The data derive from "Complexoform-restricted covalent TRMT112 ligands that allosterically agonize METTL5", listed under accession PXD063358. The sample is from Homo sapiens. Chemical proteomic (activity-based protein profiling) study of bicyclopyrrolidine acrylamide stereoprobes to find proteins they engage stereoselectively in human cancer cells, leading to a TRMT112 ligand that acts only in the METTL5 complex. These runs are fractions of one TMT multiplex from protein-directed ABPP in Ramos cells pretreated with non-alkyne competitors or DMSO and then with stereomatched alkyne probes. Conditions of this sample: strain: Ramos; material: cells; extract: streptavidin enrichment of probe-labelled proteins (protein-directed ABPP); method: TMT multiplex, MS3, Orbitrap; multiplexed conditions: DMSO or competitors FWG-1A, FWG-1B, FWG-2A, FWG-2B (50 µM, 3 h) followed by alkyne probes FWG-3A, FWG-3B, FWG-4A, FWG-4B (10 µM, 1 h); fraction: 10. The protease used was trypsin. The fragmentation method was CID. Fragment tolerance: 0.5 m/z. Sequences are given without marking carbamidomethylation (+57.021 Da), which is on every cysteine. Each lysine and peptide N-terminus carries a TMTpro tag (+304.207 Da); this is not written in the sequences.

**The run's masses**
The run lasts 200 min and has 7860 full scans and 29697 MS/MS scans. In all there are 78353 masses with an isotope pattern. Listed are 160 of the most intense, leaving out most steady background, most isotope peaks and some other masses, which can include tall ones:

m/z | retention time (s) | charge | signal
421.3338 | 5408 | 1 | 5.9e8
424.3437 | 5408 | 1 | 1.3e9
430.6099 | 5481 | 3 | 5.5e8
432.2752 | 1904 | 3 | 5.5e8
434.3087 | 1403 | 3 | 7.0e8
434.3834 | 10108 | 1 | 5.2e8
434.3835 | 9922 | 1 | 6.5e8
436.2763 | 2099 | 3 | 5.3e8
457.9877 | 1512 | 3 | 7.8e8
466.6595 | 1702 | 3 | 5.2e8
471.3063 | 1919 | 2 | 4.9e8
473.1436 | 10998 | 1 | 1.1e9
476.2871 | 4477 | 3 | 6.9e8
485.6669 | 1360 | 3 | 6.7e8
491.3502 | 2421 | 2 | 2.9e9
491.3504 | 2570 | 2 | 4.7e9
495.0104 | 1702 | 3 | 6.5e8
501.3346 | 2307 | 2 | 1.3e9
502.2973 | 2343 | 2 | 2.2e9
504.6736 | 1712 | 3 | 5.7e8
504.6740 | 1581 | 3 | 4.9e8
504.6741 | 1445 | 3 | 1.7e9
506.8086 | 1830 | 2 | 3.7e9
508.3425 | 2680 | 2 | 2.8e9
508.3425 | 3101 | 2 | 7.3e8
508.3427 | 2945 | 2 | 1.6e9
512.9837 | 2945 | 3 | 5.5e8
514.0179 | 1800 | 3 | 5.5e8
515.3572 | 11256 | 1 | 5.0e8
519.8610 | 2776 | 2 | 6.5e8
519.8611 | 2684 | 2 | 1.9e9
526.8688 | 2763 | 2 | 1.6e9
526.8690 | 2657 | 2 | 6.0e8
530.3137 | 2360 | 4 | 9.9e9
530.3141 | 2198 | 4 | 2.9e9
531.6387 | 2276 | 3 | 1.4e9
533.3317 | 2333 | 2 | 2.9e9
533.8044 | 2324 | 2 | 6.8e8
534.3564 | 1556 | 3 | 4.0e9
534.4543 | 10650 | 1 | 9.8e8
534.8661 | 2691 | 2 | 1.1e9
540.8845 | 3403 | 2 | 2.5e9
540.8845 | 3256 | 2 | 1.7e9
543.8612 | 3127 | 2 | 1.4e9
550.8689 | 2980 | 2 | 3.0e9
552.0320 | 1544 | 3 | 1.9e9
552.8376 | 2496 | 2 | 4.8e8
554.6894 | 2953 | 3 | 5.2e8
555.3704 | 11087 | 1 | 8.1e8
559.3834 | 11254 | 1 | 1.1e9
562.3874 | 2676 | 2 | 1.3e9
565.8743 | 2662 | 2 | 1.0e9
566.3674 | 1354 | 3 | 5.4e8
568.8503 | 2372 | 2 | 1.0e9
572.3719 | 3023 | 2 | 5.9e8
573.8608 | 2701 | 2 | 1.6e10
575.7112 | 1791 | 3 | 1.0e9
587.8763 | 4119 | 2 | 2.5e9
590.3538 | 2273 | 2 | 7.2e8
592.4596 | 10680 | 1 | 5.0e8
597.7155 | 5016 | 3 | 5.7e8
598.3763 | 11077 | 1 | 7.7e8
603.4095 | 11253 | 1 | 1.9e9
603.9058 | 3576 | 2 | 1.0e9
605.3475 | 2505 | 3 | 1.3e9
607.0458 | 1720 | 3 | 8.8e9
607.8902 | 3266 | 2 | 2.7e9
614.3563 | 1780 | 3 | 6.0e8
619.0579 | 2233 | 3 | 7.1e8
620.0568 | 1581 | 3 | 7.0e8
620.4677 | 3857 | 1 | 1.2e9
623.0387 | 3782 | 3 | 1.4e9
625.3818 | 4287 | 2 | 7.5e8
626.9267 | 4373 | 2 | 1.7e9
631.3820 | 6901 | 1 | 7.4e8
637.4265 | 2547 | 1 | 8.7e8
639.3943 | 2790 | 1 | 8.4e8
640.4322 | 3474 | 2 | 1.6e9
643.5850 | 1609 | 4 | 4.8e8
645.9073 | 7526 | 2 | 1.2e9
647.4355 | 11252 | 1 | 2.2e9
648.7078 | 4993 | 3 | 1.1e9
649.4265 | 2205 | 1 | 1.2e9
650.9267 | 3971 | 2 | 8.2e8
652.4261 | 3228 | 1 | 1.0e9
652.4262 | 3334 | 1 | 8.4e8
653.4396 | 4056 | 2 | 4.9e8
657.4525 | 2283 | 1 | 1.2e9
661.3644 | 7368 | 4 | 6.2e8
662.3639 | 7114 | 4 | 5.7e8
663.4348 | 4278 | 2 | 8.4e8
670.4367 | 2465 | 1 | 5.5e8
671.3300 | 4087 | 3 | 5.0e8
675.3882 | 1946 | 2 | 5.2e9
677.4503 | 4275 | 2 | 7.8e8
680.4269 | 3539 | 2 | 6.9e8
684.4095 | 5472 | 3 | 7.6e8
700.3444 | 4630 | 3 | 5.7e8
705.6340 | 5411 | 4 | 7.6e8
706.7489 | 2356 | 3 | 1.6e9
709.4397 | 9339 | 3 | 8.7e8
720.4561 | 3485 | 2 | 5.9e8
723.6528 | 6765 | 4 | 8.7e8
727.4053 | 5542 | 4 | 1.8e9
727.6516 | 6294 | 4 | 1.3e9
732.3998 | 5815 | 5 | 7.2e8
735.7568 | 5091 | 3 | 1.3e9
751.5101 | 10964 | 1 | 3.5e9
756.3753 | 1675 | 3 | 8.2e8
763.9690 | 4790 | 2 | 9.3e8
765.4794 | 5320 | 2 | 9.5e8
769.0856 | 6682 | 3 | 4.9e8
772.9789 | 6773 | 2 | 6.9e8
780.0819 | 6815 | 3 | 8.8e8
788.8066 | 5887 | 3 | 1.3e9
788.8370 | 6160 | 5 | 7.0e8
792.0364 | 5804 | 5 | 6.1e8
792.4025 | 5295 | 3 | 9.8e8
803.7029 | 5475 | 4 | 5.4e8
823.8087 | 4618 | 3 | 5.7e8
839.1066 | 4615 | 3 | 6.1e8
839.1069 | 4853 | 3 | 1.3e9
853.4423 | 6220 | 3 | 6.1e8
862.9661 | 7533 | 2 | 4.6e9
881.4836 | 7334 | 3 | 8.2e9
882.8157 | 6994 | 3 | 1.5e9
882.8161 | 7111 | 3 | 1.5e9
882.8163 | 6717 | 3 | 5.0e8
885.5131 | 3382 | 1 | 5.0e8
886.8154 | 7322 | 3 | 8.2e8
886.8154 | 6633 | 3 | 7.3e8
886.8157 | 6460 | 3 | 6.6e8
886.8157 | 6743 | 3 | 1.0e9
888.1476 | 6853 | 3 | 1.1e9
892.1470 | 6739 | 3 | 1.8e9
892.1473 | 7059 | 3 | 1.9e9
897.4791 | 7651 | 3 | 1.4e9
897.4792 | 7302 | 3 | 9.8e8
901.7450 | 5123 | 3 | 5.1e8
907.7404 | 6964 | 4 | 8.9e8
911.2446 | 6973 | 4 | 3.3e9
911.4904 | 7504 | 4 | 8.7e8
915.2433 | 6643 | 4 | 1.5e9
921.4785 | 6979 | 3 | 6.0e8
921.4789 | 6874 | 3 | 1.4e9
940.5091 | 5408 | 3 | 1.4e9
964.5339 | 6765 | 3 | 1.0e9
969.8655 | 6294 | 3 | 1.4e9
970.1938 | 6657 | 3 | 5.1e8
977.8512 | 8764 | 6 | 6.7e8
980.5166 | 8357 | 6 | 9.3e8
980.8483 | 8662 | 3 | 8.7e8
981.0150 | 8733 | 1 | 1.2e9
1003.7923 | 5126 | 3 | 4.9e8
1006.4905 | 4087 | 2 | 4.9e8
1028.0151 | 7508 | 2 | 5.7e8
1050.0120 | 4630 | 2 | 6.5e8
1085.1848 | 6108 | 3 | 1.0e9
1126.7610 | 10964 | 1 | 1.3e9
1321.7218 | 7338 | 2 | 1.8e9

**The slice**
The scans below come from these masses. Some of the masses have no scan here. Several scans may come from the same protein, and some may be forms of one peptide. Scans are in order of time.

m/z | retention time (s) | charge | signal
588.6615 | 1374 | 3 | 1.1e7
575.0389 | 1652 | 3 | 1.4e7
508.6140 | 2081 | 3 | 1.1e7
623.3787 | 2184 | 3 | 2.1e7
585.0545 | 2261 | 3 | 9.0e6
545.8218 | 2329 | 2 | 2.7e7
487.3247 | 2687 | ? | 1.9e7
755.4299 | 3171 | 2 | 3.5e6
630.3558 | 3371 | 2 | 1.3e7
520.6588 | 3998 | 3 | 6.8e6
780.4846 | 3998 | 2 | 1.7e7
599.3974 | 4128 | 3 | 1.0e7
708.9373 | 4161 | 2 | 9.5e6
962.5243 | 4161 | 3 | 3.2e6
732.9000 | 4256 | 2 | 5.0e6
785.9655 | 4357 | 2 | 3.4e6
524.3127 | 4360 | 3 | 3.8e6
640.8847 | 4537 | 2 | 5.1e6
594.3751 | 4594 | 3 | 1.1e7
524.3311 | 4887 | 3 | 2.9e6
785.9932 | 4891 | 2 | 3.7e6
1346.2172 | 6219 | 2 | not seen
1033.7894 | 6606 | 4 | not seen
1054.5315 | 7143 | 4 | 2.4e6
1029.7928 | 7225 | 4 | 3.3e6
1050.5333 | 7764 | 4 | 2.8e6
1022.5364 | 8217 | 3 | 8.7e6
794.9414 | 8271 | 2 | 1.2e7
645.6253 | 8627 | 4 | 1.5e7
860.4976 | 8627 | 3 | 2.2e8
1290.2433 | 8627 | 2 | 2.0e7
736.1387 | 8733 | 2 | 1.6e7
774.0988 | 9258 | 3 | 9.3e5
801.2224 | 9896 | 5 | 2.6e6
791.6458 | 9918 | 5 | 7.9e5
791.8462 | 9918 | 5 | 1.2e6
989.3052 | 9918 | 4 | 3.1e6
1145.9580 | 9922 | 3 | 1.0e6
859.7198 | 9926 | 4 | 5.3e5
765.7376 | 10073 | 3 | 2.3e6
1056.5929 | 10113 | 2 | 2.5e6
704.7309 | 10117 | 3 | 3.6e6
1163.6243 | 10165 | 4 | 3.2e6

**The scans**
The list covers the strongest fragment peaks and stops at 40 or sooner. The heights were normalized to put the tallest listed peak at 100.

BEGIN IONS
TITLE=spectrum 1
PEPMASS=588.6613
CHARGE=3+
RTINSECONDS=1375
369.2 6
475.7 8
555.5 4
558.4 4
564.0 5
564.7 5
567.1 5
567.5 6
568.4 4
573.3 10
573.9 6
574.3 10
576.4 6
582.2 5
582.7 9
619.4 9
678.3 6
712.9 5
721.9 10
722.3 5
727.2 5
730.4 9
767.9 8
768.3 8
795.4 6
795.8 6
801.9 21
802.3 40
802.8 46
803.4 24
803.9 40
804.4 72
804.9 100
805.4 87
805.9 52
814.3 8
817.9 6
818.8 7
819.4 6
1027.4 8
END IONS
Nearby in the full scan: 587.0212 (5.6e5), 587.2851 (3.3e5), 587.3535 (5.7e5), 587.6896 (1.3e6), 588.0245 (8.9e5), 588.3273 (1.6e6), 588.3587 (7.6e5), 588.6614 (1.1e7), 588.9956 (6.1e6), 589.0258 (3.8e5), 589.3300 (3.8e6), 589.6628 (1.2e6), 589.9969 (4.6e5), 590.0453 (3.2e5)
Fragment ions:
567.5,y5
727.2,y6 +C
814.3,y7 +S
1027.4,y10 +GGV
475.7,b4++
678.3,b8++
721.9,b9++ +S
795.4,b10++ +F
582.7,precursor-H2O+++
Likeliest peptide: KGGVSCGTSFR
Posterior probability: 90%
Protein: Wings apart-like protein homolog (WAPL, Q7Z5K2)

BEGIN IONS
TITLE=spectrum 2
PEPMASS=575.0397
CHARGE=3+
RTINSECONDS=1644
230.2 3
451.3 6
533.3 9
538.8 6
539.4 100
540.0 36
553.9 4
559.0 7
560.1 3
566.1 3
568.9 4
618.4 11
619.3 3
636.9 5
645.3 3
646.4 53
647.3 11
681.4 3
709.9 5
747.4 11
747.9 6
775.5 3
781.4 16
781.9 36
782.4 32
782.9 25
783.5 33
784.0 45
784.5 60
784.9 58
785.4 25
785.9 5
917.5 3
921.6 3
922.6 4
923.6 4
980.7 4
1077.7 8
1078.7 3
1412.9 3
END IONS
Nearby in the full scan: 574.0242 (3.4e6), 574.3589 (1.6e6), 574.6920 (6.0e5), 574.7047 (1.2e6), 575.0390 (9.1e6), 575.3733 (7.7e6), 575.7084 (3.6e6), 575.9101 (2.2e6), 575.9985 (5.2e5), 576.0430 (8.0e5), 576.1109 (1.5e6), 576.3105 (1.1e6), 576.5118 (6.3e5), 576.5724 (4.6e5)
Fragment ions:
451.3,y1 +K
980.7,y3 +PK
1077.7,y4 +P
539.4,y4++
681.4,y8++
533.3,b4
646.4,b5 +L
636.9,b8++ +PPK
618.4,a5
647.3,b5 13C
1078.7,y4 13C
Likeliest peptide: GGGGLPPKK
Posterior probability: 85%
Close rivals: EVLHGKK (confidence 10%)
More than one peptide fits the precursor and some of the fragments.
Protein: Probable ATP-dependent RNA helicase DDX17 (DDX17, Q92841)

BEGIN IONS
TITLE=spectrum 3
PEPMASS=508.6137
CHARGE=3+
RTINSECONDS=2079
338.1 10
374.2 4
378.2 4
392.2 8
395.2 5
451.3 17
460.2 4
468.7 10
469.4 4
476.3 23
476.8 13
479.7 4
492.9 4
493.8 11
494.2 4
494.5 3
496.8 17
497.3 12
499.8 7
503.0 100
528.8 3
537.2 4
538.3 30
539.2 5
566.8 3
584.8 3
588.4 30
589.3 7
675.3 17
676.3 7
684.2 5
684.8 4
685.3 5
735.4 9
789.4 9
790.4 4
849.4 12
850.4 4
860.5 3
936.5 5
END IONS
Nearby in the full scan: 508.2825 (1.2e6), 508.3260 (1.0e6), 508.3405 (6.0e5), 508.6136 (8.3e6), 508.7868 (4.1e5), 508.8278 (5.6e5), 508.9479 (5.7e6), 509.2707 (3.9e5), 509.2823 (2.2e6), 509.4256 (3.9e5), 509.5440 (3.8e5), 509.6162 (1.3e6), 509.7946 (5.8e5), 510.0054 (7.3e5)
Fragment ions:
338.1,y2 +YR
451.3,y3 +L
538.3,y4 +S
789.4,y6 +NH
395.2,y6++
936.5,y7 +F
468.7,y7++
566.8,y9++ +PV
392.2,b1 +S
588.4,b3 +PV
735.4,b4 +F
849.4,b5 +N
493.8,b6++ +H
537.2,b7++ +S
675.3,y5 or b9++
503.0,precursor-H2O+++
539.2,y4 13C
589.3,b3 13C
790.4,y6 13C
850.4,b5 13C
Likeliest peptide: SPVFNHSLYR
Posterior probability: 99%
Protein: Mediator of RNA polymerase II transcription subunit 15 (MED15, Q96RN5)

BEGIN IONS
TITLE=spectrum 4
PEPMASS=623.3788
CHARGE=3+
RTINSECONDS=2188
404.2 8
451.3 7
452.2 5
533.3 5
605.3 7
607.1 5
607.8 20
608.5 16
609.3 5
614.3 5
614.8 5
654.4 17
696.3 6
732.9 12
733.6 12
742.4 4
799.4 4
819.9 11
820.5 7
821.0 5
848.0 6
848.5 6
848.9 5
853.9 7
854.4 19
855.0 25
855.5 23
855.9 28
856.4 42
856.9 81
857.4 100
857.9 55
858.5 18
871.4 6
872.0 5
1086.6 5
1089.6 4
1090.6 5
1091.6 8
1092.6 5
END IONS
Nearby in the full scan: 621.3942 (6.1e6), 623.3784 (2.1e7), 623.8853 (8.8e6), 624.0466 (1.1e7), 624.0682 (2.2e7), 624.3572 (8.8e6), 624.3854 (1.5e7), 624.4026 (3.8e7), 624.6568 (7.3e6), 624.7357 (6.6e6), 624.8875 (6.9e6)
Fragment ions:
654.4,y6
1086.6,y7 +K
732.9,y10++ +YQS
404.2,b1 +V
607.8,b5++
742.4,b8++ +PAT
Likeliest peptide: VYQSKPATLPR
Posterior probability: 90%
Protein: Mitochondrial nucleoid-associated protein 1 (MTNAP1, Q9BSJ5)

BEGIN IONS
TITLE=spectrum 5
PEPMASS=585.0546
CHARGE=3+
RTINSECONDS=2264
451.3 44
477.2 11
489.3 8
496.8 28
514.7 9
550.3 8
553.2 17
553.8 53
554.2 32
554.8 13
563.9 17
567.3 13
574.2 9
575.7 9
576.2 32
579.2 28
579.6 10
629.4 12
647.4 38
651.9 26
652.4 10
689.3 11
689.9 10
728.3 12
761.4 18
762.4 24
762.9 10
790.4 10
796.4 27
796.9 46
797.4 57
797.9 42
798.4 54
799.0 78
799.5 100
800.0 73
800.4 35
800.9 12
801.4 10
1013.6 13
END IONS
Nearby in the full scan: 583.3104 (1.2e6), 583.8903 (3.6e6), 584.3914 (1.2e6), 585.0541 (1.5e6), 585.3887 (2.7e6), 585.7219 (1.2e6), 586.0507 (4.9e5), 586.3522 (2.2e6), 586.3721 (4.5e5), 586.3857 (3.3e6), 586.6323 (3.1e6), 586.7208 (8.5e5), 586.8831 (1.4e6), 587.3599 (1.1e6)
Fragment ions:
451.3,y1 +K
550.3,y2 +V
647.4,y3 +P
761.4,y4 +N
689.3,y7++ +ALK
496.8,b4++
553.8,b5++ +N
651.9,b7++ +PV
629.4,y3-H2O
579.2,precursor-H2O+++
Likeliest peptide: AALKNPVK
Posterior probability: 99%
Protein: Probable ATP-dependent RNA helicase DDX47 (DDX47, Q9H0S4)

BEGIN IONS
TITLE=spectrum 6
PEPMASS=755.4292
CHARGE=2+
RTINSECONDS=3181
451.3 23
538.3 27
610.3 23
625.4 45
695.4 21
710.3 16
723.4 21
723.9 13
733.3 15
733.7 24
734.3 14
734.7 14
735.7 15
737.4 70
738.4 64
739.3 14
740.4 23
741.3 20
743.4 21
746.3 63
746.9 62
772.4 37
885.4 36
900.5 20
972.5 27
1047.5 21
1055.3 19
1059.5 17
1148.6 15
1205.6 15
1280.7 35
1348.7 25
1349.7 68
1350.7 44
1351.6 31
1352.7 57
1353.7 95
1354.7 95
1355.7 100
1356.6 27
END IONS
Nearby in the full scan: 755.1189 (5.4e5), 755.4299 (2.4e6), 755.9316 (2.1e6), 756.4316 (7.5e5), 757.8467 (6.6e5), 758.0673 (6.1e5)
Fragment ions:
451.3,y1 +K
538.3,y2 +S
625.4,y3 +S
772.4,y4 +F
900.5,y5 +Q
1047.5,y6 +F
1148.6,y7 +T
610.3,b3 +GTF
885.4,b5 +QF
972.5,b6 +S
1059.5,b7 +S
746.3,precursor-H2O++
Likeliest peptide: GTFQFSSK
Posterior probability: 99%
Protein: Transcription factor PU.1 (SPI1, P17947)

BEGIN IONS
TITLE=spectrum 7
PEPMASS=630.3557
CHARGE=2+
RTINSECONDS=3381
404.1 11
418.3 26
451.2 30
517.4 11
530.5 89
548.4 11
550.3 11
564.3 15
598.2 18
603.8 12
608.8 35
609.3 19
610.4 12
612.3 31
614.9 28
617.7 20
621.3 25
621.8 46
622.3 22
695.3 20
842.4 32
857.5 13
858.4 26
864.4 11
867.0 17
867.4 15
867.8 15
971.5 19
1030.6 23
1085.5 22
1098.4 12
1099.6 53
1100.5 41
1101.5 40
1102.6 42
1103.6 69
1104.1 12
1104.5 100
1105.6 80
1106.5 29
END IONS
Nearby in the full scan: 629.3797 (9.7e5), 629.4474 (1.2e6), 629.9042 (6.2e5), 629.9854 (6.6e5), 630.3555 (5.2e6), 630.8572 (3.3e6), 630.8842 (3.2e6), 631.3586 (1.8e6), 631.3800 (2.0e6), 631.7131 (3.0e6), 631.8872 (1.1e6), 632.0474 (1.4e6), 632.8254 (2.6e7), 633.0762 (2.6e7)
Fragment ions:
842.4,y6
418.3,b1 +I
695.3,b3 +YN
858.4,b4 +Y
971.5,b5 +L
1085.5,b6 +N
564.3,b2-NH3
621.3,precursor-H2O++
Likeliest peptide: IYNYLNR
Posterior probability: 90%
Protein: E3 SUMO-protein ligase ZNF451 (ZNF451, Q9Y4E5)

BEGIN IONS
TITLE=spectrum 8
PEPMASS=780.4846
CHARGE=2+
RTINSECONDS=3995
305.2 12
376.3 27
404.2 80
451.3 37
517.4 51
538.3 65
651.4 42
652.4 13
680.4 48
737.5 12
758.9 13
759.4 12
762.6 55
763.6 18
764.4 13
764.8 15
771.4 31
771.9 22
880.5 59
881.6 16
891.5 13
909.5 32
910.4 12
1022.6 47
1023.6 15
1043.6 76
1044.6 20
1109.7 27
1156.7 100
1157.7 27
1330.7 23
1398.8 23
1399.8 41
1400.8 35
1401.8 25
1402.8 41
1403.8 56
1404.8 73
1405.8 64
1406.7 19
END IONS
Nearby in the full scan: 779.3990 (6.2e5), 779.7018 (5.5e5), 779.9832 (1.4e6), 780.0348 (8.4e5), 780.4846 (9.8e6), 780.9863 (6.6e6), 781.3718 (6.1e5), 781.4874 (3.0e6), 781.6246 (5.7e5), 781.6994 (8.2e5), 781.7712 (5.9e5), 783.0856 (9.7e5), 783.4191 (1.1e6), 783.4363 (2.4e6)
Fragment ions:
451.3,y1 +K
538.3,y2 +S
651.4,y3 +L
880.5,y5 +TQ
1043.6,y6 +Y
1156.7,y7 +I
404.2,b1 +V
517.4,b2 +I
680.4,b3 +Y
909.5,b5 +TQ
1022.6,b6 +L
1109.7,b7 +S
891.5,b5-H2O
376.3,a1
771.4,precursor-H2O++
881.6,y5 13C
910.4,b5 13C
1023.6,b6 13C
1044.6,y6 13C
1157.7,y7 13C
Likeliest peptide: VIYTQLSK
Posterior probability: 99%
Protein: Inhibitor of nuclear factor kappa-B kinase subunit beta (IKBKB, O14920)

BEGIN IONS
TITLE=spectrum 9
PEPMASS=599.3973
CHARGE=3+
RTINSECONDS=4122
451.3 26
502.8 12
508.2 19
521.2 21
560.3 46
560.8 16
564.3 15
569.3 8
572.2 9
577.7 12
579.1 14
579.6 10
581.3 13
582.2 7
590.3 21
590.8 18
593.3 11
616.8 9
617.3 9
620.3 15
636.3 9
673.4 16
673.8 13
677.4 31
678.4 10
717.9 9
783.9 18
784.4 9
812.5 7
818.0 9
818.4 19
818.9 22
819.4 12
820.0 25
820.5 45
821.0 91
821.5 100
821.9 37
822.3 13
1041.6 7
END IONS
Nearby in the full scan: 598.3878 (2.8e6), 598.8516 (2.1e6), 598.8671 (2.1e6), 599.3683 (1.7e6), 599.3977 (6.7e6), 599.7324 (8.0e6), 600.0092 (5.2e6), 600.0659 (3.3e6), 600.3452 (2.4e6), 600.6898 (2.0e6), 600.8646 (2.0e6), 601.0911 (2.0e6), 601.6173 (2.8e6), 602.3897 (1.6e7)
Fragment ions:
451.3,y1 +K
564.3,y2 +I
677.4,y3 +L
717.9,y7++
572.2,b3 +GPI
502.8,b4++ +K
560.3,b5++ +D
616.8,b6++ +L
673.4,b7++ +I
678.4,y3 13C
Likeliest peptide: GPIKDLIK
Posterior probability: 99%
Protein: Mitochondrial nucleoid-associated protein 1 (MTNAP1, Q9BSJ5)

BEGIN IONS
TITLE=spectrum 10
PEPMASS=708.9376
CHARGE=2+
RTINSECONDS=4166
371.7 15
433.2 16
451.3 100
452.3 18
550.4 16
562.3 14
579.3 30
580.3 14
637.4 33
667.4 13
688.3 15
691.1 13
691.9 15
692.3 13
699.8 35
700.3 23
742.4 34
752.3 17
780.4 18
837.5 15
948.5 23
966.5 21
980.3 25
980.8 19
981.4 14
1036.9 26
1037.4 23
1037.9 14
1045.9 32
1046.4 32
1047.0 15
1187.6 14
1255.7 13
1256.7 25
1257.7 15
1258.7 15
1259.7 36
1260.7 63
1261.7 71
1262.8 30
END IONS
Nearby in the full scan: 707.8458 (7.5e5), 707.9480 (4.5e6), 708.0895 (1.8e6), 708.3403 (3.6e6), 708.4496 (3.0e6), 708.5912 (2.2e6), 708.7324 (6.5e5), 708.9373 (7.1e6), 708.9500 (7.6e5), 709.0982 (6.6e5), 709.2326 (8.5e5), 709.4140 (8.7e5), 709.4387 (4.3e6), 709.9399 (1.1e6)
Fragment ions:
451.3,y1 +K
550.4,y2 +V
637.4,y3 +S
837.5,y5 +SL
433.2,b2 +GA
580.3,b3 +F
667.4,b4 +S
780.4,b5 +L
966.5,b7 +SV
562.3,b3-H2O
948.5,b7-H2O
699.8,precursor-H2O++
452.3,y1 13C
Likeliest peptide: GAFSLSVK
Posterior probability: 99%
Protein: Tyrosine-protein kinase Blk (BLK, P51451)

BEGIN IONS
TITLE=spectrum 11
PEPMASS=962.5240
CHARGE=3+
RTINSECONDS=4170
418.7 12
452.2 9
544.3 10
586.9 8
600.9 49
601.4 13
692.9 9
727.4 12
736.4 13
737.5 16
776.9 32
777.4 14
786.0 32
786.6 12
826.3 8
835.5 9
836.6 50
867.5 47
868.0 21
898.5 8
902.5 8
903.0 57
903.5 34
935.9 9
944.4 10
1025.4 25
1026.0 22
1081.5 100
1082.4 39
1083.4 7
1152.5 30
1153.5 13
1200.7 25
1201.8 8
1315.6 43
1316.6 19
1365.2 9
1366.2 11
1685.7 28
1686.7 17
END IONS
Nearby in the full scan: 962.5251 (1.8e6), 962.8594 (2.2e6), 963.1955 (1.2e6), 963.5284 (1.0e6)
Fragment ions:
452.2,y3 +YNR
826.3,y7
1081.5,y10 +PSA
1152.5,y11 +A
1315.6,y12 +Y
1685.7,y16
1025.4,y20++
737.5,b1 +K
836.6,b2 +V
418.7,b2++
544.3,b5++ +PPG
1200.7,b6 +L
600.9,b6++
692.9,b8++ +PS
736.4,b9++ +S
786.0,b10++ +V
867.5,b11++ +Y
903.0,b12++ +A
727.4,b9-H2O++
1082.4,y10 13C
1153.5,y11 13C
1201.8,b6 13C
1316.6,y12 13C
1686.7,y16 13C
Likeliest peptide: KVPPGLPSSVYAPSASTADYNR
Posterior probability: 99%
Protein: Transcription factor 4 (TCF4, P15884)

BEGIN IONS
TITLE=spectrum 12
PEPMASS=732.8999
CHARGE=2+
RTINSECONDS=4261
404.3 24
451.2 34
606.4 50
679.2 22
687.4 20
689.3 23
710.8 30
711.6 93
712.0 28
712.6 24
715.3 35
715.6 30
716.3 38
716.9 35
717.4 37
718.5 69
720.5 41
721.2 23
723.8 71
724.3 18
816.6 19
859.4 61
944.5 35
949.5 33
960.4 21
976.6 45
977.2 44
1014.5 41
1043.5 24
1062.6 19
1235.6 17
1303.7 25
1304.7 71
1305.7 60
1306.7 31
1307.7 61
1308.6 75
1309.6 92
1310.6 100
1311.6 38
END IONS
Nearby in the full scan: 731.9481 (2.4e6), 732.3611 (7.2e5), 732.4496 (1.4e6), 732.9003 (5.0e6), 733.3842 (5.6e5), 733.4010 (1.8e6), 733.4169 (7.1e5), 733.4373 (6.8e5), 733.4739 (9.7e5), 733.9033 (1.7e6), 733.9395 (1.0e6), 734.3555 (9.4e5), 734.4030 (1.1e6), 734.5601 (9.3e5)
Fragment ions:
859.4,y6
960.4,y7 +T
606.4,b3 +SLT
816.6,b5 +PL
944.5,b6 +Q
723.8,precursor-H2O++
Likeliest peptide: SLTPLQWCR
Posterior probability: 90%
Protein: SLAIN motif-containing protein 1 (SLAIN1, Q8ND83)

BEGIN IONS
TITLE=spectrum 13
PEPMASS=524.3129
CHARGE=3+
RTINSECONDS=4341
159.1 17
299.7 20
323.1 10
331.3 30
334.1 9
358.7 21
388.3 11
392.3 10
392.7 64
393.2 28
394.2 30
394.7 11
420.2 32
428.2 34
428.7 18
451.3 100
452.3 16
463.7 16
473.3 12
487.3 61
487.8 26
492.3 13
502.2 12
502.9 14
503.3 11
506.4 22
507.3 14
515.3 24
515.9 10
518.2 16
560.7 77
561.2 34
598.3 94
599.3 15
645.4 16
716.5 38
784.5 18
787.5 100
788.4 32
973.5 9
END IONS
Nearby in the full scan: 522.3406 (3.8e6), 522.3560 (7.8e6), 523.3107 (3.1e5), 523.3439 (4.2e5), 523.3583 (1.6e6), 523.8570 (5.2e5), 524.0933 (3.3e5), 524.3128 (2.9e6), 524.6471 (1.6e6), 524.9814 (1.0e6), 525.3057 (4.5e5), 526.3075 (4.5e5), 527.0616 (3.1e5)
Fragment ions:
451.3,y1 +K
598.3,y2 +M[Oxidation]
299.7,y2++
784.5,y3 +W
392.7,y3++
428.2,y4++ +A
463.7,y5++ +A
645.4,b3 +QVL
716.5,b4 +A
358.7,b4++
787.5,b5 +A
394.2,b5++
973.5,b6 +W
487.3,b6++
560.7,b7++ +M[Oxidation]
515.3,b2-NH3
159.1,imm. W
452.3,y1 13C
599.3,y2 13C
788.4,b5 13C
Likeliest peptide: QVLAAWM[Oxidation]K
Posterior probability: 99%
Protein: 5'-nucleotidase domain-containing protein 2 (NT5DC2, Q9H857)

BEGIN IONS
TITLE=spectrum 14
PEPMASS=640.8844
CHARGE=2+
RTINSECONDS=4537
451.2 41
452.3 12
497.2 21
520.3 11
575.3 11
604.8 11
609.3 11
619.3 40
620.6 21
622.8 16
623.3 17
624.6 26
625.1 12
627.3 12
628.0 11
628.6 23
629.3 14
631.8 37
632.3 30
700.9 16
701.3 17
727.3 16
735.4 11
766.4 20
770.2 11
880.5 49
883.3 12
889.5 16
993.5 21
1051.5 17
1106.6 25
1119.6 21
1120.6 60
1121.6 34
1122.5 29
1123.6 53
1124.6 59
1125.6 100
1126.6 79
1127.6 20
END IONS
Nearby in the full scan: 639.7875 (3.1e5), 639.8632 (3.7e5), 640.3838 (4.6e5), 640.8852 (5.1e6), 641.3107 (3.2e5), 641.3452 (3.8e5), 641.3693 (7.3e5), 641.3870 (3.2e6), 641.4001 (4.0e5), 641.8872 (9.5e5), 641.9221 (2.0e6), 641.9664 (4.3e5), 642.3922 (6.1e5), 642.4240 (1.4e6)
Fragment ions:
889.5,y7
520.3,b2 +SQ
619.3,b3 +V
766.4,b4 +F
880.5,b5 +N
993.5,b6 +I
1106.6,b7 +L
631.8,precursor-H2O++
Likeliest peptide: SQVFNILR
Posterior probability: 99%
Protein: Adenosine deaminase 2 (ADA2, Q9NZK5)

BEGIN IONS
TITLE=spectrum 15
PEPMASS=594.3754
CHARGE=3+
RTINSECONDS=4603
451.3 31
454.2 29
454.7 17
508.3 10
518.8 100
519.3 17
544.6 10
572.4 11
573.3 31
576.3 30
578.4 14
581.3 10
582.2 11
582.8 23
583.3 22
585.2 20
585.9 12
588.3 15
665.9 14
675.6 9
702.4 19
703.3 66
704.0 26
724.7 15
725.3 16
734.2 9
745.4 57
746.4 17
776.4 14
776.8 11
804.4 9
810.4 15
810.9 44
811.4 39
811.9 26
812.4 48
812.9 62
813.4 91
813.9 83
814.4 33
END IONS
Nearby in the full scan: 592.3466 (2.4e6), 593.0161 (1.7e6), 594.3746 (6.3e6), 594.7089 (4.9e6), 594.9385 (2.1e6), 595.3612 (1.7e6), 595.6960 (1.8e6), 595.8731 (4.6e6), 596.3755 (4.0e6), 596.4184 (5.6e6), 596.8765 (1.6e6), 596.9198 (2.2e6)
Fragment ions:
451.3,y1 +K
745.4,y3 +FF
703.3,y6++ +KLD
518.8,b4++
665.9,b6++ +FF
746.4,y3 13C
Likeliest peptide: AKLDFFK
Posterior probability: 75%
Protein: Inhibitor of nuclear factor kappa-B kinase subunit beta (IKBKB, O14920), if the peptide is right

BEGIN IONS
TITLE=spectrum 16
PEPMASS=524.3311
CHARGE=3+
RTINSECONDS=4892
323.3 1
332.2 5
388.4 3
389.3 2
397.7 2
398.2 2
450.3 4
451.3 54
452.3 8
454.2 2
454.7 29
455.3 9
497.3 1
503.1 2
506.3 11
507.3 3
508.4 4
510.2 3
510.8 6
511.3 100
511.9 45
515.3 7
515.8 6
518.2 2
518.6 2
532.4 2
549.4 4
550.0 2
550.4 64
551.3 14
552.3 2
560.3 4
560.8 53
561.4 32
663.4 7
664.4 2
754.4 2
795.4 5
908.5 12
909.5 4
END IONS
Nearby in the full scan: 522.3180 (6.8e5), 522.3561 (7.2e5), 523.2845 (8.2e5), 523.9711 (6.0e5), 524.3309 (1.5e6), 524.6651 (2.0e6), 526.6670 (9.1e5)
Fragment ions:
451.3,y1 +K
550.4,y2 +V
663.4,y3 +I
332.2,y3++
560.3,y8++
795.4,b5
908.5,b6 +L
454.7,b6++
511.3,b7++ +I
551.3,y2 13C
664.4,y3 13C
909.5,b6 13C
Likeliest peptide: FQASGLIVK
Posterior probability: 99%
Protein: Isoform 2 of Activating signal cointegrator 1 complex subunit 1 (ASCC1, Q8N9N2-2) (or a close relative)

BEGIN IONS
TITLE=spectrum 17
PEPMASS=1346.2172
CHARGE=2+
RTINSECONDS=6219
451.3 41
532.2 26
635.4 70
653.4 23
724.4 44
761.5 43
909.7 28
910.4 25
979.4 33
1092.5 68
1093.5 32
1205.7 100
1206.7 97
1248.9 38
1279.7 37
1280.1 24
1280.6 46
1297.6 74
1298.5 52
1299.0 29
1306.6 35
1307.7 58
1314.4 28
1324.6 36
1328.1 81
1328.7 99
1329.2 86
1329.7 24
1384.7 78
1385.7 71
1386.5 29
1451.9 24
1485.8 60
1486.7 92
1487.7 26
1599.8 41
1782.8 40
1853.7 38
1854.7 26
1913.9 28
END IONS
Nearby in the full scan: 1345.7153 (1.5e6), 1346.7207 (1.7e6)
Fragment ions: nothing assigned
Likeliest peptide: no confident match

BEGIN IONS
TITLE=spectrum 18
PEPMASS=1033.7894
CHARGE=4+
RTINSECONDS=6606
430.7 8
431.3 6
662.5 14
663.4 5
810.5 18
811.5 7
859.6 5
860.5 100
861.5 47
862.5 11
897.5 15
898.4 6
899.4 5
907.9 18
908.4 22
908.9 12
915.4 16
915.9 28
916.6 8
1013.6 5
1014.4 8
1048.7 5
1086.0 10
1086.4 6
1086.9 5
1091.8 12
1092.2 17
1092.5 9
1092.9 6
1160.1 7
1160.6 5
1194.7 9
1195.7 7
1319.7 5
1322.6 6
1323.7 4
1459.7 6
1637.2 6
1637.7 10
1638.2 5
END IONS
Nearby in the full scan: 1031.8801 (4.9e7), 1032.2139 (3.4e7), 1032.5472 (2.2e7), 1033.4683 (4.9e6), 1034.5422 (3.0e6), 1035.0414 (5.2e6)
Fragment ions:
662.5,y3 +PNK
860.5,y5 +PT
430.7,y5++
810.5,b5
897.5,b6 +S
1194.7,b9 +PTV
1322.6,b10 +Q
907.9,b15++
1319.7,b23++
1013.6,y7-NH3
663.4,y3 13C
811.5,b5 13C
861.5,y5 13C
898.4,b6 13C
1195.7,b9 13C
1323.7,b10 13C
Likeliest peptide: ATAYVSPTVQGSSNM[Oxidation]PLSNGLQLYSNTGIPTPNK
Posterior probability: 60%
Protein: SLAIN motif-containing protein 1 (SLAIN1, Q8ND83), if the peptide is right

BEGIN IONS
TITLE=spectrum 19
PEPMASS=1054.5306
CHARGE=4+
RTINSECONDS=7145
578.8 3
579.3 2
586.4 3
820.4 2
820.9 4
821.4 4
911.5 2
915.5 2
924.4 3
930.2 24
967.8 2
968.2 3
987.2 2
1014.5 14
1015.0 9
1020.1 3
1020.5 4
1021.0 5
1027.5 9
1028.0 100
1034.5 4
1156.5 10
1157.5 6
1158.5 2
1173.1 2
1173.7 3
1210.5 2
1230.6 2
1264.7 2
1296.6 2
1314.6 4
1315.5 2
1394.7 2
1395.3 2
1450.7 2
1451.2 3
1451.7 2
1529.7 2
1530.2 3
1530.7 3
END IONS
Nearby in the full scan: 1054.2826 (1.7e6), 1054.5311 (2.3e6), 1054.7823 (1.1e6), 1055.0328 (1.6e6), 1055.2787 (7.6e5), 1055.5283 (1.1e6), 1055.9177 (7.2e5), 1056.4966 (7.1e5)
Fragment ions:
586.4,y4
915.5,y7 +SQN
1156.5,y10 +PGS
578.8,y10++
1314.6,y12 +GT
1264.7,b9
1173.1,b18++
1529.7,b25++
1530.7,y27-H2O++
1157.5,y10 13C
1315.5,y12 13C
Likeliest peptide: LVQGISFSQPTCPDHM[Oxidation]LLNSQLLGTPGSSQNPWQR with an M+1 precursor
Posterior probability: 80%
Protein: Serine/threonine-protein kinase Chk1 (CHEK1, O14757), if the peptide is right

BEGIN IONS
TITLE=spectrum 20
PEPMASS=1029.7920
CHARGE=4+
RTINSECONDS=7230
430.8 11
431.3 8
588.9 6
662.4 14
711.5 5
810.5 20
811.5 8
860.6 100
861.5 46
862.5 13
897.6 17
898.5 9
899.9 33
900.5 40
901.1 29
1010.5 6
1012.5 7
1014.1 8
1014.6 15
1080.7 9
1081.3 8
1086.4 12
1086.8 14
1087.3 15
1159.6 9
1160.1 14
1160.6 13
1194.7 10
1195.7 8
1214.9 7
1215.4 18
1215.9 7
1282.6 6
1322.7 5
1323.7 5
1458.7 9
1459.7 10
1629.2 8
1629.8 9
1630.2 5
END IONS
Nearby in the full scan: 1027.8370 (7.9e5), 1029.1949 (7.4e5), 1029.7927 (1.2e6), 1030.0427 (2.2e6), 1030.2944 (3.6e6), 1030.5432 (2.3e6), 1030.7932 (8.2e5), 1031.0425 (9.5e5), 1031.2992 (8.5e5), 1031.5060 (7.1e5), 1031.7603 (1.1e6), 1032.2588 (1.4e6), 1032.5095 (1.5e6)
Fragment ions:
662.4,y3 +PNK
860.6,y5 +PT
430.8,y5++
1160.1,y19++
1282.6,y21++ +NM
711.5,b4
810.5,b5 +V
897.6,b6 +S
1194.7,b9 +PTV
1322.7,b10 +Q
899.9,b15++
1629.2,b29++
1012.5,y7-H2O
811.5,b5 13C
861.5,y5 13C
898.5,b6 13C
1195.7,b9 13C
Likeliest peptide: ATAYVSPTVQGSSNMPLSNGLQLYSNTGIPTPNK
Posterior probability: 90%
Protein: SLAIN motif-containing protein 1 (SLAIN1, Q8ND83)

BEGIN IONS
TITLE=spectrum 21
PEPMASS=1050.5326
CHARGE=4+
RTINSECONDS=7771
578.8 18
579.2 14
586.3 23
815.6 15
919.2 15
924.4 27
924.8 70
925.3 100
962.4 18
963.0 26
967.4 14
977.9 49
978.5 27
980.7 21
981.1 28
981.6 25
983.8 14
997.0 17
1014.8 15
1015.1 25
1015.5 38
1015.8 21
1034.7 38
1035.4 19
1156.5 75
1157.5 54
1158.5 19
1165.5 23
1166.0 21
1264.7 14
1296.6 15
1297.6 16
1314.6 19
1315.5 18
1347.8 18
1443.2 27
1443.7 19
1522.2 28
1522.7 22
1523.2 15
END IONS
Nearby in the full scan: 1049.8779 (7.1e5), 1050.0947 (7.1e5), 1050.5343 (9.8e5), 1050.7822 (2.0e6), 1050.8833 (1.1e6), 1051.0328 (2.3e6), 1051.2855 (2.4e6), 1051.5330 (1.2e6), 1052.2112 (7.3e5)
Fragment ions:
586.3,y4
1156.5,y10
578.8,y10++
1314.6,y12 +GT
815.6,b5
1264.7,b9
1165.5,b18++
1443.2,b23++
1522.2,b25++ +GT
1296.6,y12-H2O
1297.6,y12-NH3
1522.7,y14-H2O or y27-H2O++
1157.5,y10 13C
1315.5,y12 13C
Likeliest peptide: LVQGISFSQPTCPDHMLLNSQLLGTPGSSQNPWQR with an M+1 precursor
Posterior probability: 60%
Protein: Serine/threonine-protein kinase Chk1 (CHEK1, O14757), if the peptide is right

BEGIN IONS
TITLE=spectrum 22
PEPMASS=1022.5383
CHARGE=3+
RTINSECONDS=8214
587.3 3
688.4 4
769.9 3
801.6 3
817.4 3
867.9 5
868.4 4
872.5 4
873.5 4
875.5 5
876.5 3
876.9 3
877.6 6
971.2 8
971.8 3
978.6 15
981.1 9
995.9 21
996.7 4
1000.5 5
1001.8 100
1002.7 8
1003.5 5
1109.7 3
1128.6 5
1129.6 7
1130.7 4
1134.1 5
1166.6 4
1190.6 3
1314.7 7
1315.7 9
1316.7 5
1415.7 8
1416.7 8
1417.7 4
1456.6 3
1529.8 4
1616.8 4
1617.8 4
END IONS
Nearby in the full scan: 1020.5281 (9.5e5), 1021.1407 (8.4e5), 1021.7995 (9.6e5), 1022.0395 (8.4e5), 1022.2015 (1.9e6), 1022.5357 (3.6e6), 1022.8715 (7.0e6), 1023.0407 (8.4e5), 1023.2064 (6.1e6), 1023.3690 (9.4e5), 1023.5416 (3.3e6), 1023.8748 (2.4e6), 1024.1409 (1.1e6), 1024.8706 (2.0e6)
Fragment ions:
587.3,y5
688.4,y6 +T
801.6,y7 +L
872.5,y8 +A
1000.5,y9 +Q
1128.6,y10 +Q
1314.7,y11 +W
1415.7,y12 +T
875.5,b5
1166.6,b7 +QY
1315.7,y22-H2O++
1416.7,y12 13C
Likeliest peptide: IINTEQYM[Oxidation]HSLTWQQALTGLLER
Posterior probability: 99%
Protein: 5'-nucleotidase domain-containing protein 2 (NT5DC2, Q9H857)

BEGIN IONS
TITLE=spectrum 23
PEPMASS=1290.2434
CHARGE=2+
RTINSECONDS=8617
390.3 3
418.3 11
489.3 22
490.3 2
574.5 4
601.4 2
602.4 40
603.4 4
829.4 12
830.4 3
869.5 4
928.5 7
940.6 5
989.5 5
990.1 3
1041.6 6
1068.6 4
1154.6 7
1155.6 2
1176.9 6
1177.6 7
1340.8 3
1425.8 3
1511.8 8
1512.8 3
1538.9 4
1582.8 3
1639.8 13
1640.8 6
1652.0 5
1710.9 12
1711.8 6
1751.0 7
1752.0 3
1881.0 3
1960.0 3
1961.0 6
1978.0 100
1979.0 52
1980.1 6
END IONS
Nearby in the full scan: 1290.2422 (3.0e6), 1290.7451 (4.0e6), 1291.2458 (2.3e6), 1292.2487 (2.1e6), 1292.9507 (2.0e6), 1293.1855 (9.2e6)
Fragment ions:
829.4,y7
928.5,y8 +V
1041.6,y9 +L
1154.6,y10 +L
1340.8,y12 +SV
1511.8,y14 +GN
1582.8,y15 +A
1639.8,y16 +G
1710.9,y17 +A
1881.0,y19 +GL
1978.0,y20 +P
989.5,y20++
418.3,b1 +I
489.3,b2 +A
602.4,b3 +I
869.5,b6 +PGL
940.6,b7 +A
1068.6,b9 +GA
1425.8,b13
1538.9,b14 +L
1652.0,b15 +L
1751.0,b16 +V
1960.0,y20-H2O
1961.0,y20-NH3
390.3,a1
574.5,a3
490.3,b2 13C
603.4,b3 13C
830.4,y7 13C
1155.6,y10 13C
1512.8,y14 13C
1640.8,y16 13C
1711.8,y17 13C
1752.0,b16 13C
1979.0,y20 13C
Likeliest peptide: IAIPGLAGAGNSVLLVSNLNPER
Posterior probability: 99%
Protein: Polypyrimidine tract-binding protein 1 (PTBP1, P26599)

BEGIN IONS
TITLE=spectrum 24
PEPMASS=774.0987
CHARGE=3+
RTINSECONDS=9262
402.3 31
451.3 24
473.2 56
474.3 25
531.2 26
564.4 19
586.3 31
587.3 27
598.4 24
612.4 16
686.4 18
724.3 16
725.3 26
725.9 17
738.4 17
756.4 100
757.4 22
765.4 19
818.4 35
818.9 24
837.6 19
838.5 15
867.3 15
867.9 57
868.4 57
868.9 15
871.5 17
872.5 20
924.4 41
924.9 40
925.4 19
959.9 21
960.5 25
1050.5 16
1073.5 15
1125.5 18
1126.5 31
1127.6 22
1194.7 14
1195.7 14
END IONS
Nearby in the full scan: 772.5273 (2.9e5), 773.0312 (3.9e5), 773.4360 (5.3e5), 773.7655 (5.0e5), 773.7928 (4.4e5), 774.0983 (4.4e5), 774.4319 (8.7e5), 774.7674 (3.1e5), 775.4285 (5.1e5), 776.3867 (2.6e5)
Fragment ions:
402.3,y3 +NIR
473.2,y4 +A
586.3,y5 +L
756.4,y7 +AV
871.5,y8 +D
1194.7,y11 +PLL
724.3,b3 +QQY
837.6,b4 +L
1125.5,b6 +CQ
818.4,b11++
867.9,b12++ +V
924.4,b13++ +L
1073.5,b16++ +ANI
738.4,y7-H2O
757.4,y7 13C
Likeliest peptide: QQYLCQPLLDAVLANIR with an M+1 precursor
Posterior probability: 55%
Close rivals: QQYLCQ[Deamidated]PLLDAVLANIR (confidence 20%); Q[Deamidated]QYLCQPLLDAVLANIR (confidence 10%); QQ[Deamidated]YLCQPLLDAVLANIR (confidence 5%)
A deamidated peptide is hard to tell from a heavier isotope of the unmodified one.
Protein: Mediator of RNA polymerase II transcription subunit 15 (MED15, Q96RN5)

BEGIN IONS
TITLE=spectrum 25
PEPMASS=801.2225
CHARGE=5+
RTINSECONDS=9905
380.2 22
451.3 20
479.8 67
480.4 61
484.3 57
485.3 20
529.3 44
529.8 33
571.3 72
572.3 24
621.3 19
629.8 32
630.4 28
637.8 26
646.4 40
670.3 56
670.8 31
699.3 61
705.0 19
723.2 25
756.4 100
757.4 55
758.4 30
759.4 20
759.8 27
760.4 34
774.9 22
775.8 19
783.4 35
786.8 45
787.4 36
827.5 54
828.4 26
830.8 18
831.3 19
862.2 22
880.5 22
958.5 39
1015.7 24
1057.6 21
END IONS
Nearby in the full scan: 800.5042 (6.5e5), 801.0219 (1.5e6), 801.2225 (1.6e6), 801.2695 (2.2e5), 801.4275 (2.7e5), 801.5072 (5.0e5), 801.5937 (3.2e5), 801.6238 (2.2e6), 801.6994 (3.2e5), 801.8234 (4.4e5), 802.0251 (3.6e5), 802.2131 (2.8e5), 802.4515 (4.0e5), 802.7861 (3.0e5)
Fragment ions:
484.3,y4
571.3,y5 +S
699.3,y6 +Q
756.4,y7 +G
827.5,y8 +A
759.8,y15++
830.8,y17++ +AA
646.4,b4
380.2,b5++ +L
958.5,b7 +QA
1057.6,b8 +V
485.3,y4 13C
572.3,y5 13C
757.4,y7 13C
828.4,y8 13C
Likeliest peptide: AQAALQAVNSVQSGNLALAASAAAVDAGMAM[Oxidation]AGQSPVLR with an M+1 precursor
Posterior probability: 45%
Close rivals: AQAALQAVNSVQSGNLALAASAAAVDAGM[Oxidation]AMAGQSPVLR with an M+1 precursor (confidence 45%)
The peaks do not settle the modification site.
Protein: Polypyrimidine tract-binding protein 1 (PTBP1, P26599)

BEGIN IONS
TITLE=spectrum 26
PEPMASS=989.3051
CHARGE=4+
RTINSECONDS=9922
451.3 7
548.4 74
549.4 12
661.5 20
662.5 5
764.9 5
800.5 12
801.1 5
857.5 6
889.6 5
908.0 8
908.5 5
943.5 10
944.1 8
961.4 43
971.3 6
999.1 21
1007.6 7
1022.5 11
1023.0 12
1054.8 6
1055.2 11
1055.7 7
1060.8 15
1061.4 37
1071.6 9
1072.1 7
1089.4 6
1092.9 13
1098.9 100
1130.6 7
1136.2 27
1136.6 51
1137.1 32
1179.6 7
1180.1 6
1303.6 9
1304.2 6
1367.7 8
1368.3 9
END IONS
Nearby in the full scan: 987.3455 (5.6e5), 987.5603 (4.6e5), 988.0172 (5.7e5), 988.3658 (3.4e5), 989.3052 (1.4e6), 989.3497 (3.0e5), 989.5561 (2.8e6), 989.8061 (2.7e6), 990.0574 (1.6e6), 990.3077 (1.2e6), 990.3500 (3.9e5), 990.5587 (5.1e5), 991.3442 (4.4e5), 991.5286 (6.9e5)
Fragment ions:
451.3,y1 +K
548.4,y2 +P
661.5,y3 +L
889.6,y5 +DI
971.3,y14++
764.9,b8++
800.5,b9++ +A
857.5,b10++ +N
908.0,b11++ +T
1007.6,b13++ +AQ
1071.6,b14++ +Q
1179.6,b16++ +SE
1303.6,b18++ +TF
1367.7,b19++ +Q
1055.7,y7-H2O
943.5,b12++ or y6-NH3
549.4,y2 13C
662.5,y3 13C
Likeliest peptide: KVLTYSDLANTAQQSETFQFLADILPK
Posterior probability: 99%
Protein: Chromatin accessibility complex protein 1 (CHRAC1, Q9NRG0)

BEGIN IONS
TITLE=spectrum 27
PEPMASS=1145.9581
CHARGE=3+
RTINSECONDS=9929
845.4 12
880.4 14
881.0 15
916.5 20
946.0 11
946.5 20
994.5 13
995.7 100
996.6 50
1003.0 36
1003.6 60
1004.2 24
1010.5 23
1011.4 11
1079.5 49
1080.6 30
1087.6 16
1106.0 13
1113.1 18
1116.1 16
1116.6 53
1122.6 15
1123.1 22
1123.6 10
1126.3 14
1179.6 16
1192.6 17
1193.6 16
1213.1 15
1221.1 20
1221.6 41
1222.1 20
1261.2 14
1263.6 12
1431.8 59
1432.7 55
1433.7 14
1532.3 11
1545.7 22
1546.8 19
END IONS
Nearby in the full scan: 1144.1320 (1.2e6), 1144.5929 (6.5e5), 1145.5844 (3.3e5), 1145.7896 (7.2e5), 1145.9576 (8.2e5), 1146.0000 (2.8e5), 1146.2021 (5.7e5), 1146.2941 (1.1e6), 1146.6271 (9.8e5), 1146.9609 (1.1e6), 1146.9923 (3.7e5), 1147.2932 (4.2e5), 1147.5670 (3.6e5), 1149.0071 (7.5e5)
Fragment ions:
845.4,y7
916.5,y8 +A
1079.5,y9 +Y
1192.6,y10 +I
1263.6,y11 +A
1431.8,y13 +PA
1545.7,y14 +N
1221.6,y22++
995.7,b6
946.0,b14++
1003.6,b15++ +N
1087.6,b17++ +PA
1122.6,b18++ +A
1179.6,b19++ +I
996.6,b6 13C
1080.6,y9 13C
1193.6,y10 13C
1432.7,y13 13C
1546.8,y14 13C
Likeliest peptide: LVHDLLPPEVCSLLNPAAIYANNEISLR
Posterior probability: 90%
Protein: a variant or close relative of 5'-nucleotidase domain-containing protein 2 (NT5DC2, Q9H857)

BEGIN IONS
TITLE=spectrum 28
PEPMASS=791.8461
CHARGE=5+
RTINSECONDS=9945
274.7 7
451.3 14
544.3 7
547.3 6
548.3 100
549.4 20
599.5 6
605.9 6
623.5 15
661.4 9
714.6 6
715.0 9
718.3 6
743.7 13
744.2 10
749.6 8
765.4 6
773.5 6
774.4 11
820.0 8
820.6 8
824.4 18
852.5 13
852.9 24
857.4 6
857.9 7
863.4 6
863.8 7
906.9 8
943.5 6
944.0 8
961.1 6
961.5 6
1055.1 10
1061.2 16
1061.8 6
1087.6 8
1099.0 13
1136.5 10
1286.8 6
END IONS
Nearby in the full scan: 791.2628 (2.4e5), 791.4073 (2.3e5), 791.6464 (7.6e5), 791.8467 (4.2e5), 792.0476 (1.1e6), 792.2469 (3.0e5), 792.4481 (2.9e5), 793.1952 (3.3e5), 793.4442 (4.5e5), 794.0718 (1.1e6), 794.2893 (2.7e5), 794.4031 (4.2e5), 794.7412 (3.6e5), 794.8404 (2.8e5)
Fragment ions:
451.3,y1 +K
548.3,y2 +P
274.7,y2++
661.4,y3 +L
774.4,y4 +I
863.8,y12++
906.9,y13++ +S
857.4,b10++
944.0,b12++ +TA
1061.8,y16-H2O++
549.4,y2 13C
Likeliest peptide: KVLTYSDLANTAQQSETFQFLADILPK with an M+1 precursor
Posterior probability: 90%
Protein: Chromatin accessibility complex protein 1 (CHRAC1, Q9NRG0)

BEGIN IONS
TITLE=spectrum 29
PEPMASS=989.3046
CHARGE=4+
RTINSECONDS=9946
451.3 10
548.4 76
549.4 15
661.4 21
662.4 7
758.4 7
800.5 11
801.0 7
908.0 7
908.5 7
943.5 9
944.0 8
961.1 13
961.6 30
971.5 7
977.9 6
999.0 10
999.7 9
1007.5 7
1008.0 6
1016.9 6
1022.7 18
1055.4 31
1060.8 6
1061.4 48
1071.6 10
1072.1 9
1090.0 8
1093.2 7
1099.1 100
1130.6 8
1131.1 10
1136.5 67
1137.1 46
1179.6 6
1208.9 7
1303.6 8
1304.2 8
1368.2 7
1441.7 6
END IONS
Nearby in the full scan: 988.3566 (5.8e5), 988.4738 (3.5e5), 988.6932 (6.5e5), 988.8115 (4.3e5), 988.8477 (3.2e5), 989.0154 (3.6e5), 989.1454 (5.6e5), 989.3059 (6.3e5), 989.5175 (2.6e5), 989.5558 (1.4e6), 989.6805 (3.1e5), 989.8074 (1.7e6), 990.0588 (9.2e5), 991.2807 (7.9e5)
The same precursor as scan 26 and at about the same time. Recurring here: scan 26's b11++, b13++, b14++, b16++, y1, y2, y3 and y14++.
Fragment ions:
451.3,y1 +K
548.4,y2 +P
661.4,y3 +L
971.5,y14++
800.5,b9++
908.0,b11++ +NT
1007.5,b13++ +AQ
1071.6,b14++ +Q
1179.6,b16++ +SE
1304.2,b18++ +TF
1368.2,b19++ +Q
1022.7,a4
943.5,b12++ or y6-NH3
999.0,b13-H2O++ or b13-NH3++
549.4,y2 13C
662.4,y3 13C
Likeliest peptide: KVLTYSDLANTAQQSETFQFLADILPK
Posterior probability: 90%
Protein: Chromatin accessibility complex protein 1 (CHRAC1, Q9NRG0)

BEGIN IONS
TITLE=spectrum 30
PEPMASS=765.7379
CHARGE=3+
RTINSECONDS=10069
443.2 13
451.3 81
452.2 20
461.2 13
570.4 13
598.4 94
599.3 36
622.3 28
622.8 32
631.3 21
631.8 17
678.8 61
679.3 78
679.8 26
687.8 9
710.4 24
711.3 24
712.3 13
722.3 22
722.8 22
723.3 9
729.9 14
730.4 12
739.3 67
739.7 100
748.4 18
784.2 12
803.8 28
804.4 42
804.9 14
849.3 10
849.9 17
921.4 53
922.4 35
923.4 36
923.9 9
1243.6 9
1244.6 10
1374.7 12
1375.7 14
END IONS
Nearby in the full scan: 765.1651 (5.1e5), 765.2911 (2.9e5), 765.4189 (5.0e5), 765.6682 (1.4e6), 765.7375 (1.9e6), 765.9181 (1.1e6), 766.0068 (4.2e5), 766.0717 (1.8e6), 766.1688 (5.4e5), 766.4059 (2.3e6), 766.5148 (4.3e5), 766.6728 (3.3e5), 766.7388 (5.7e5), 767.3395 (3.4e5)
Fragment ions:
451.3,y1 +K
598.4,y2 +F
921.4,y4 +CY
461.2,y4++
631.3,b8++
1374.7,b9 +I
687.8,b9++
849.9,b11++ +CY
923.4,b12++ +F
804.4,y10-H2O++
1243.6,b8-H2O
622.3,b8-H2O++
678.8,b9-H2O++
748.4,y9-NH3++ or y9-H2O++
Likeliest peptide: FFALDDFTICYFK
Posterior probability: 90%
Protein: Pleckstrin homology domain-containing family A member 2 (PLEKHA2, Q9HB19)

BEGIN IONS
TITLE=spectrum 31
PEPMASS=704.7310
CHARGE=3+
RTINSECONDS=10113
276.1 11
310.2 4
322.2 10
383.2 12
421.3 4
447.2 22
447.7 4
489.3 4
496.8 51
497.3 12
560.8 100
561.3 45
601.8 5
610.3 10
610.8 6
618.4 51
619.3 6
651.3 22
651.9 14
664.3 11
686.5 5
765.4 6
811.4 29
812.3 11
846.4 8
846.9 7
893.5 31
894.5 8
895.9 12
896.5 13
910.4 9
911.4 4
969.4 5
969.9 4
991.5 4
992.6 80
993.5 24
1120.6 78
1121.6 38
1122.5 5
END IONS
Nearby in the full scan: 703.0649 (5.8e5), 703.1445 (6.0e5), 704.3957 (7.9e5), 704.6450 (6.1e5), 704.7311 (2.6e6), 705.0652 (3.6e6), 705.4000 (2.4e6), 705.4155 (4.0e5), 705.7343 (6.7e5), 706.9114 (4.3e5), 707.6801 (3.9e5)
Fragment ions:
322.2,y2 +FR
421.3,y3 +V
664.3,y5 +NE
811.4,y6 +F
910.4,y7 +V
1120.6,y9 +PL
560.8,y9++
610.3,y10++ +V
489.3,b2 +AL
618.4,b3 +E
765.4,b4 +F
383.2,b4++
893.5,b5 +Q
992.6,b6 +V
496.8,b6++
651.3,b9++ +PLV
846.4,b12++ +FNE
896.5,b13++ +V
969.4,b14++ +F
619.3,b3 13C
894.5,b5 13C
911.4,y7 13C
993.5,b6 13C
1121.6,y9 13C
Likeliest peptide: ALEFQVPLVFNEVFR
Posterior probability: 99%
Protein: Protein WWC3 (WWC3, Q9ULE0)

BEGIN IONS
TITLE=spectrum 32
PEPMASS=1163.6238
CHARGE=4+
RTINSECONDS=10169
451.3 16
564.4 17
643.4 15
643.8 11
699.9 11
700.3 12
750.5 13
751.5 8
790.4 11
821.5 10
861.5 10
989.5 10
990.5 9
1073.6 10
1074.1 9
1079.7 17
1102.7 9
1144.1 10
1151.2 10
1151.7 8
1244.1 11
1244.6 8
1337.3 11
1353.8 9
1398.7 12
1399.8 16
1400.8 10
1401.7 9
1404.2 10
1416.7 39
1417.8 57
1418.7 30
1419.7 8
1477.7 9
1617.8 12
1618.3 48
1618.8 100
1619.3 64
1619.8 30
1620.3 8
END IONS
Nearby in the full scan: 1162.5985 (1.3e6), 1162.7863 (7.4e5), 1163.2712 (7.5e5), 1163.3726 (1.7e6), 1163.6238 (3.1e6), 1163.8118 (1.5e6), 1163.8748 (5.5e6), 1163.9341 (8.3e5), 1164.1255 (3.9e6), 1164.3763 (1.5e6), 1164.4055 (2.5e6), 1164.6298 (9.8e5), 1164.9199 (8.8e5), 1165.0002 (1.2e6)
Fragment ions:
451.3,y1 +K
564.4,y2 +I
750.5,y3 +W
821.5,y4 +A
1618.3,y28++
790.4,b4
861.5,b5 +A
989.5,b6 +Q
1102.7,b7 +L
1416.7,b10 +NSI
1398.7,b10-H2O
1399.8,b10-NH3
1400.8,b10-NH3 13C
Likeliest peptide: IDAWAQLNSIPGQFTGSTGVQVLTQEQLANTGAQAWIK with an M+1 precursor
Posterior probability: 85%
Protein: Protein SON (SON, P18583)

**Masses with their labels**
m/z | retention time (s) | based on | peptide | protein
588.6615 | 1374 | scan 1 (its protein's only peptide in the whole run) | KGGVSCGTSFR | WAPL (rests on one peptide)
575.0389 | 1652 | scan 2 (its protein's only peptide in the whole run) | GGGGLPPKK | DDX17 (rests on one peptide)
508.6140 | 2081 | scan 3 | SPVFNHSLYR | MED15
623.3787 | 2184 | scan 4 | VYQSKPATLPR | MTNAP1
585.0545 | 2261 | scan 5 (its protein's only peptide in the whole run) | AALKNPVK | DDX47 (rests on one peptide)
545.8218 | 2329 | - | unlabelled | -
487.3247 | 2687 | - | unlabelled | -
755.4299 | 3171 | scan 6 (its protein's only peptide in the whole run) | GTFQFSSK | SPI1 (rests on one peptide)
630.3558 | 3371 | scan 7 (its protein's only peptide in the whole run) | IYNYLNR | ZNF451 (rests on one peptide)
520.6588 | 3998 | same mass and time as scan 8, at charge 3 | VIYTQLSK | IKBKB
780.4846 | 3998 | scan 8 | VIYTQLSK | IKBKB
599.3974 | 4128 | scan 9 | GPIKDLIK | MTNAP1
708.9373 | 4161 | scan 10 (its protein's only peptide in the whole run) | GAFSLSVK | BLK (rests on one peptide)
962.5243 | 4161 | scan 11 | KVPPGLPSSVYAPSASTADYNR | TCF4
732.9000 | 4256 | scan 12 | SLTPLQWCR | SLAIN1
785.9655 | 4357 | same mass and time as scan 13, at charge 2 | QVLAAWM[Oxidation]K | NT5DC2
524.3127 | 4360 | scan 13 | QVLAAWM[Oxidation]K | NT5DC2
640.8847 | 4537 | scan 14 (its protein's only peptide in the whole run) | SQVFNILR | ADA2 (rests on one peptide)
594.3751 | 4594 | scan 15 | AKLDFFK (uncertain) | IKBKB, if the peptide is right
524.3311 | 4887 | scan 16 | FQASGLIVK | ASCC1 (or a close relative)
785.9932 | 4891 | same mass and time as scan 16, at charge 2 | FQASGLIVK | ASCC1 (or a close relative)
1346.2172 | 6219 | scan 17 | unlabelled | -
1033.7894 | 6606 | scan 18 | ATAYVSPTVQGSSNM[Oxidation]PLSNGLQLYSNTGIPTPNK (uncertain) | SLAIN1, if the peptide is right
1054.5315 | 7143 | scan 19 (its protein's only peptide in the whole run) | LVQGISFSQPTCPDHM[Oxidation]LLNSQLLGTPGSSQNPWQR with an M+1 precursor (uncertain) | CHEK1, if the peptide is right (rests on one peptide)
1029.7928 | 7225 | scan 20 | ATAYVSPTVQGSSNMPLSNGLQLYSNTGIPTPNK | SLAIN1
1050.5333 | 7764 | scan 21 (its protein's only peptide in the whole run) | LVQGISFSQPTCPDHMLLNSQLLGTPGSSQNPWQR with an M+1 precursor (uncertain) | CHEK1, if the peptide is right (rests on one peptide)
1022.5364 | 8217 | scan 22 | IINTEQYM[Oxidation]HSLTWQQALTGLLER | NT5DC2
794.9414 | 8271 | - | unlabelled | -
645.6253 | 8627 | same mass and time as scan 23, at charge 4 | IAIPGLAGAGNSVLLVSNLNPER | PTBP1
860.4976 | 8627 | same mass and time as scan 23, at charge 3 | IAIPGLAGAGNSVLLVSNLNPER | PTBP1
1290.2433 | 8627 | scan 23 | IAIPGLAGAGNSVLLVSNLNPER | PTBP1
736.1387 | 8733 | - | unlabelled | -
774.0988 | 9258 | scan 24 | QQYLCQPLLDAVLANIR with an M+1 precursor (uncertain) | MED15
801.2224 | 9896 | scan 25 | AQAALQAVNSVQSGNLALAASAAAVDAGMAM[Oxidation]AGQSPVLR with an M+1 precursor (site uncertain) | PTBP1
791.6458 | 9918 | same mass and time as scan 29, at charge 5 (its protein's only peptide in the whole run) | KVLTYSDLANTAQQSETFQFLADILPK | CHRAC1 (rests on one peptide)
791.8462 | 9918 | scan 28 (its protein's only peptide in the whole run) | KVLTYSDLANTAQQSETFQFLADILPK with an M+1 precursor | CHRAC1 (rests on one peptide)
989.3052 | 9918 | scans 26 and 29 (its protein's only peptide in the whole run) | KVLTYSDLANTAQQSETFQFLADILPK | CHRAC1 (rests on one peptide)
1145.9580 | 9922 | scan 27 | LVHDLLPPEVCSLLNPAAIYANNEISLR | a variant or close relative of NT5DC2
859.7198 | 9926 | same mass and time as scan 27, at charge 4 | LVHDLLPPEVCSLLNPAAIYANNEISLR | a variant or close relative of NT5DC2
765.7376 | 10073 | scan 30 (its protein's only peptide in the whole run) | FFALDDFTICYFK | PLEKHA2 (rests on one peptide)
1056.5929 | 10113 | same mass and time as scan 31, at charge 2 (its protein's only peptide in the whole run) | ALEFQVPLVFNEVFR | WWC3 (rests on one peptide)
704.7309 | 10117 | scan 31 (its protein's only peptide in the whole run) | ALEFQVPLVFNEVFR | WWC3 (rests on one peptide)
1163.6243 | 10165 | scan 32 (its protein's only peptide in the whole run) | IDAWAQLNSIPGQFTGSTGVQVLTQEQLANTGAQAWIK with an M+1 precursor | SON (rests on one peptide)

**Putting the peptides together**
- Scans 3 and 24: 2 peptides of Mediator of RNA polymerase II transcription subunit 15 (MED15, Q96RN5). These scans cover residues 614-640 of its 788 residues.
- Scans 4 and 9: 2 peptides of Mitochondrial nucleoid-associated protein 1 (MTNAP1, Q9BSJ5). These scans cover residues 41-51 and 57-64 of its 609 residues.
- Scans 12 and 20: 2 peptides of SLAIN motif-containing protein 1 (SLAIN1, Q8ND83). These scans cover residues 202-210 and 476-509 of its 568 residues. Scan 18 may belong here too.
- Scans 13, 22 and 27: 3 peptides of 5'-nucleotidase domain-containing protein 2 (NT5DC2, Q9H857) or of its close relatives.
- Scans 23 and 25: 2 peptides of Polypyrimidine tract-binding protein 1 (PTBP1, P26599). These scans cover residues 147-185 and 352-374 of its 557 residues.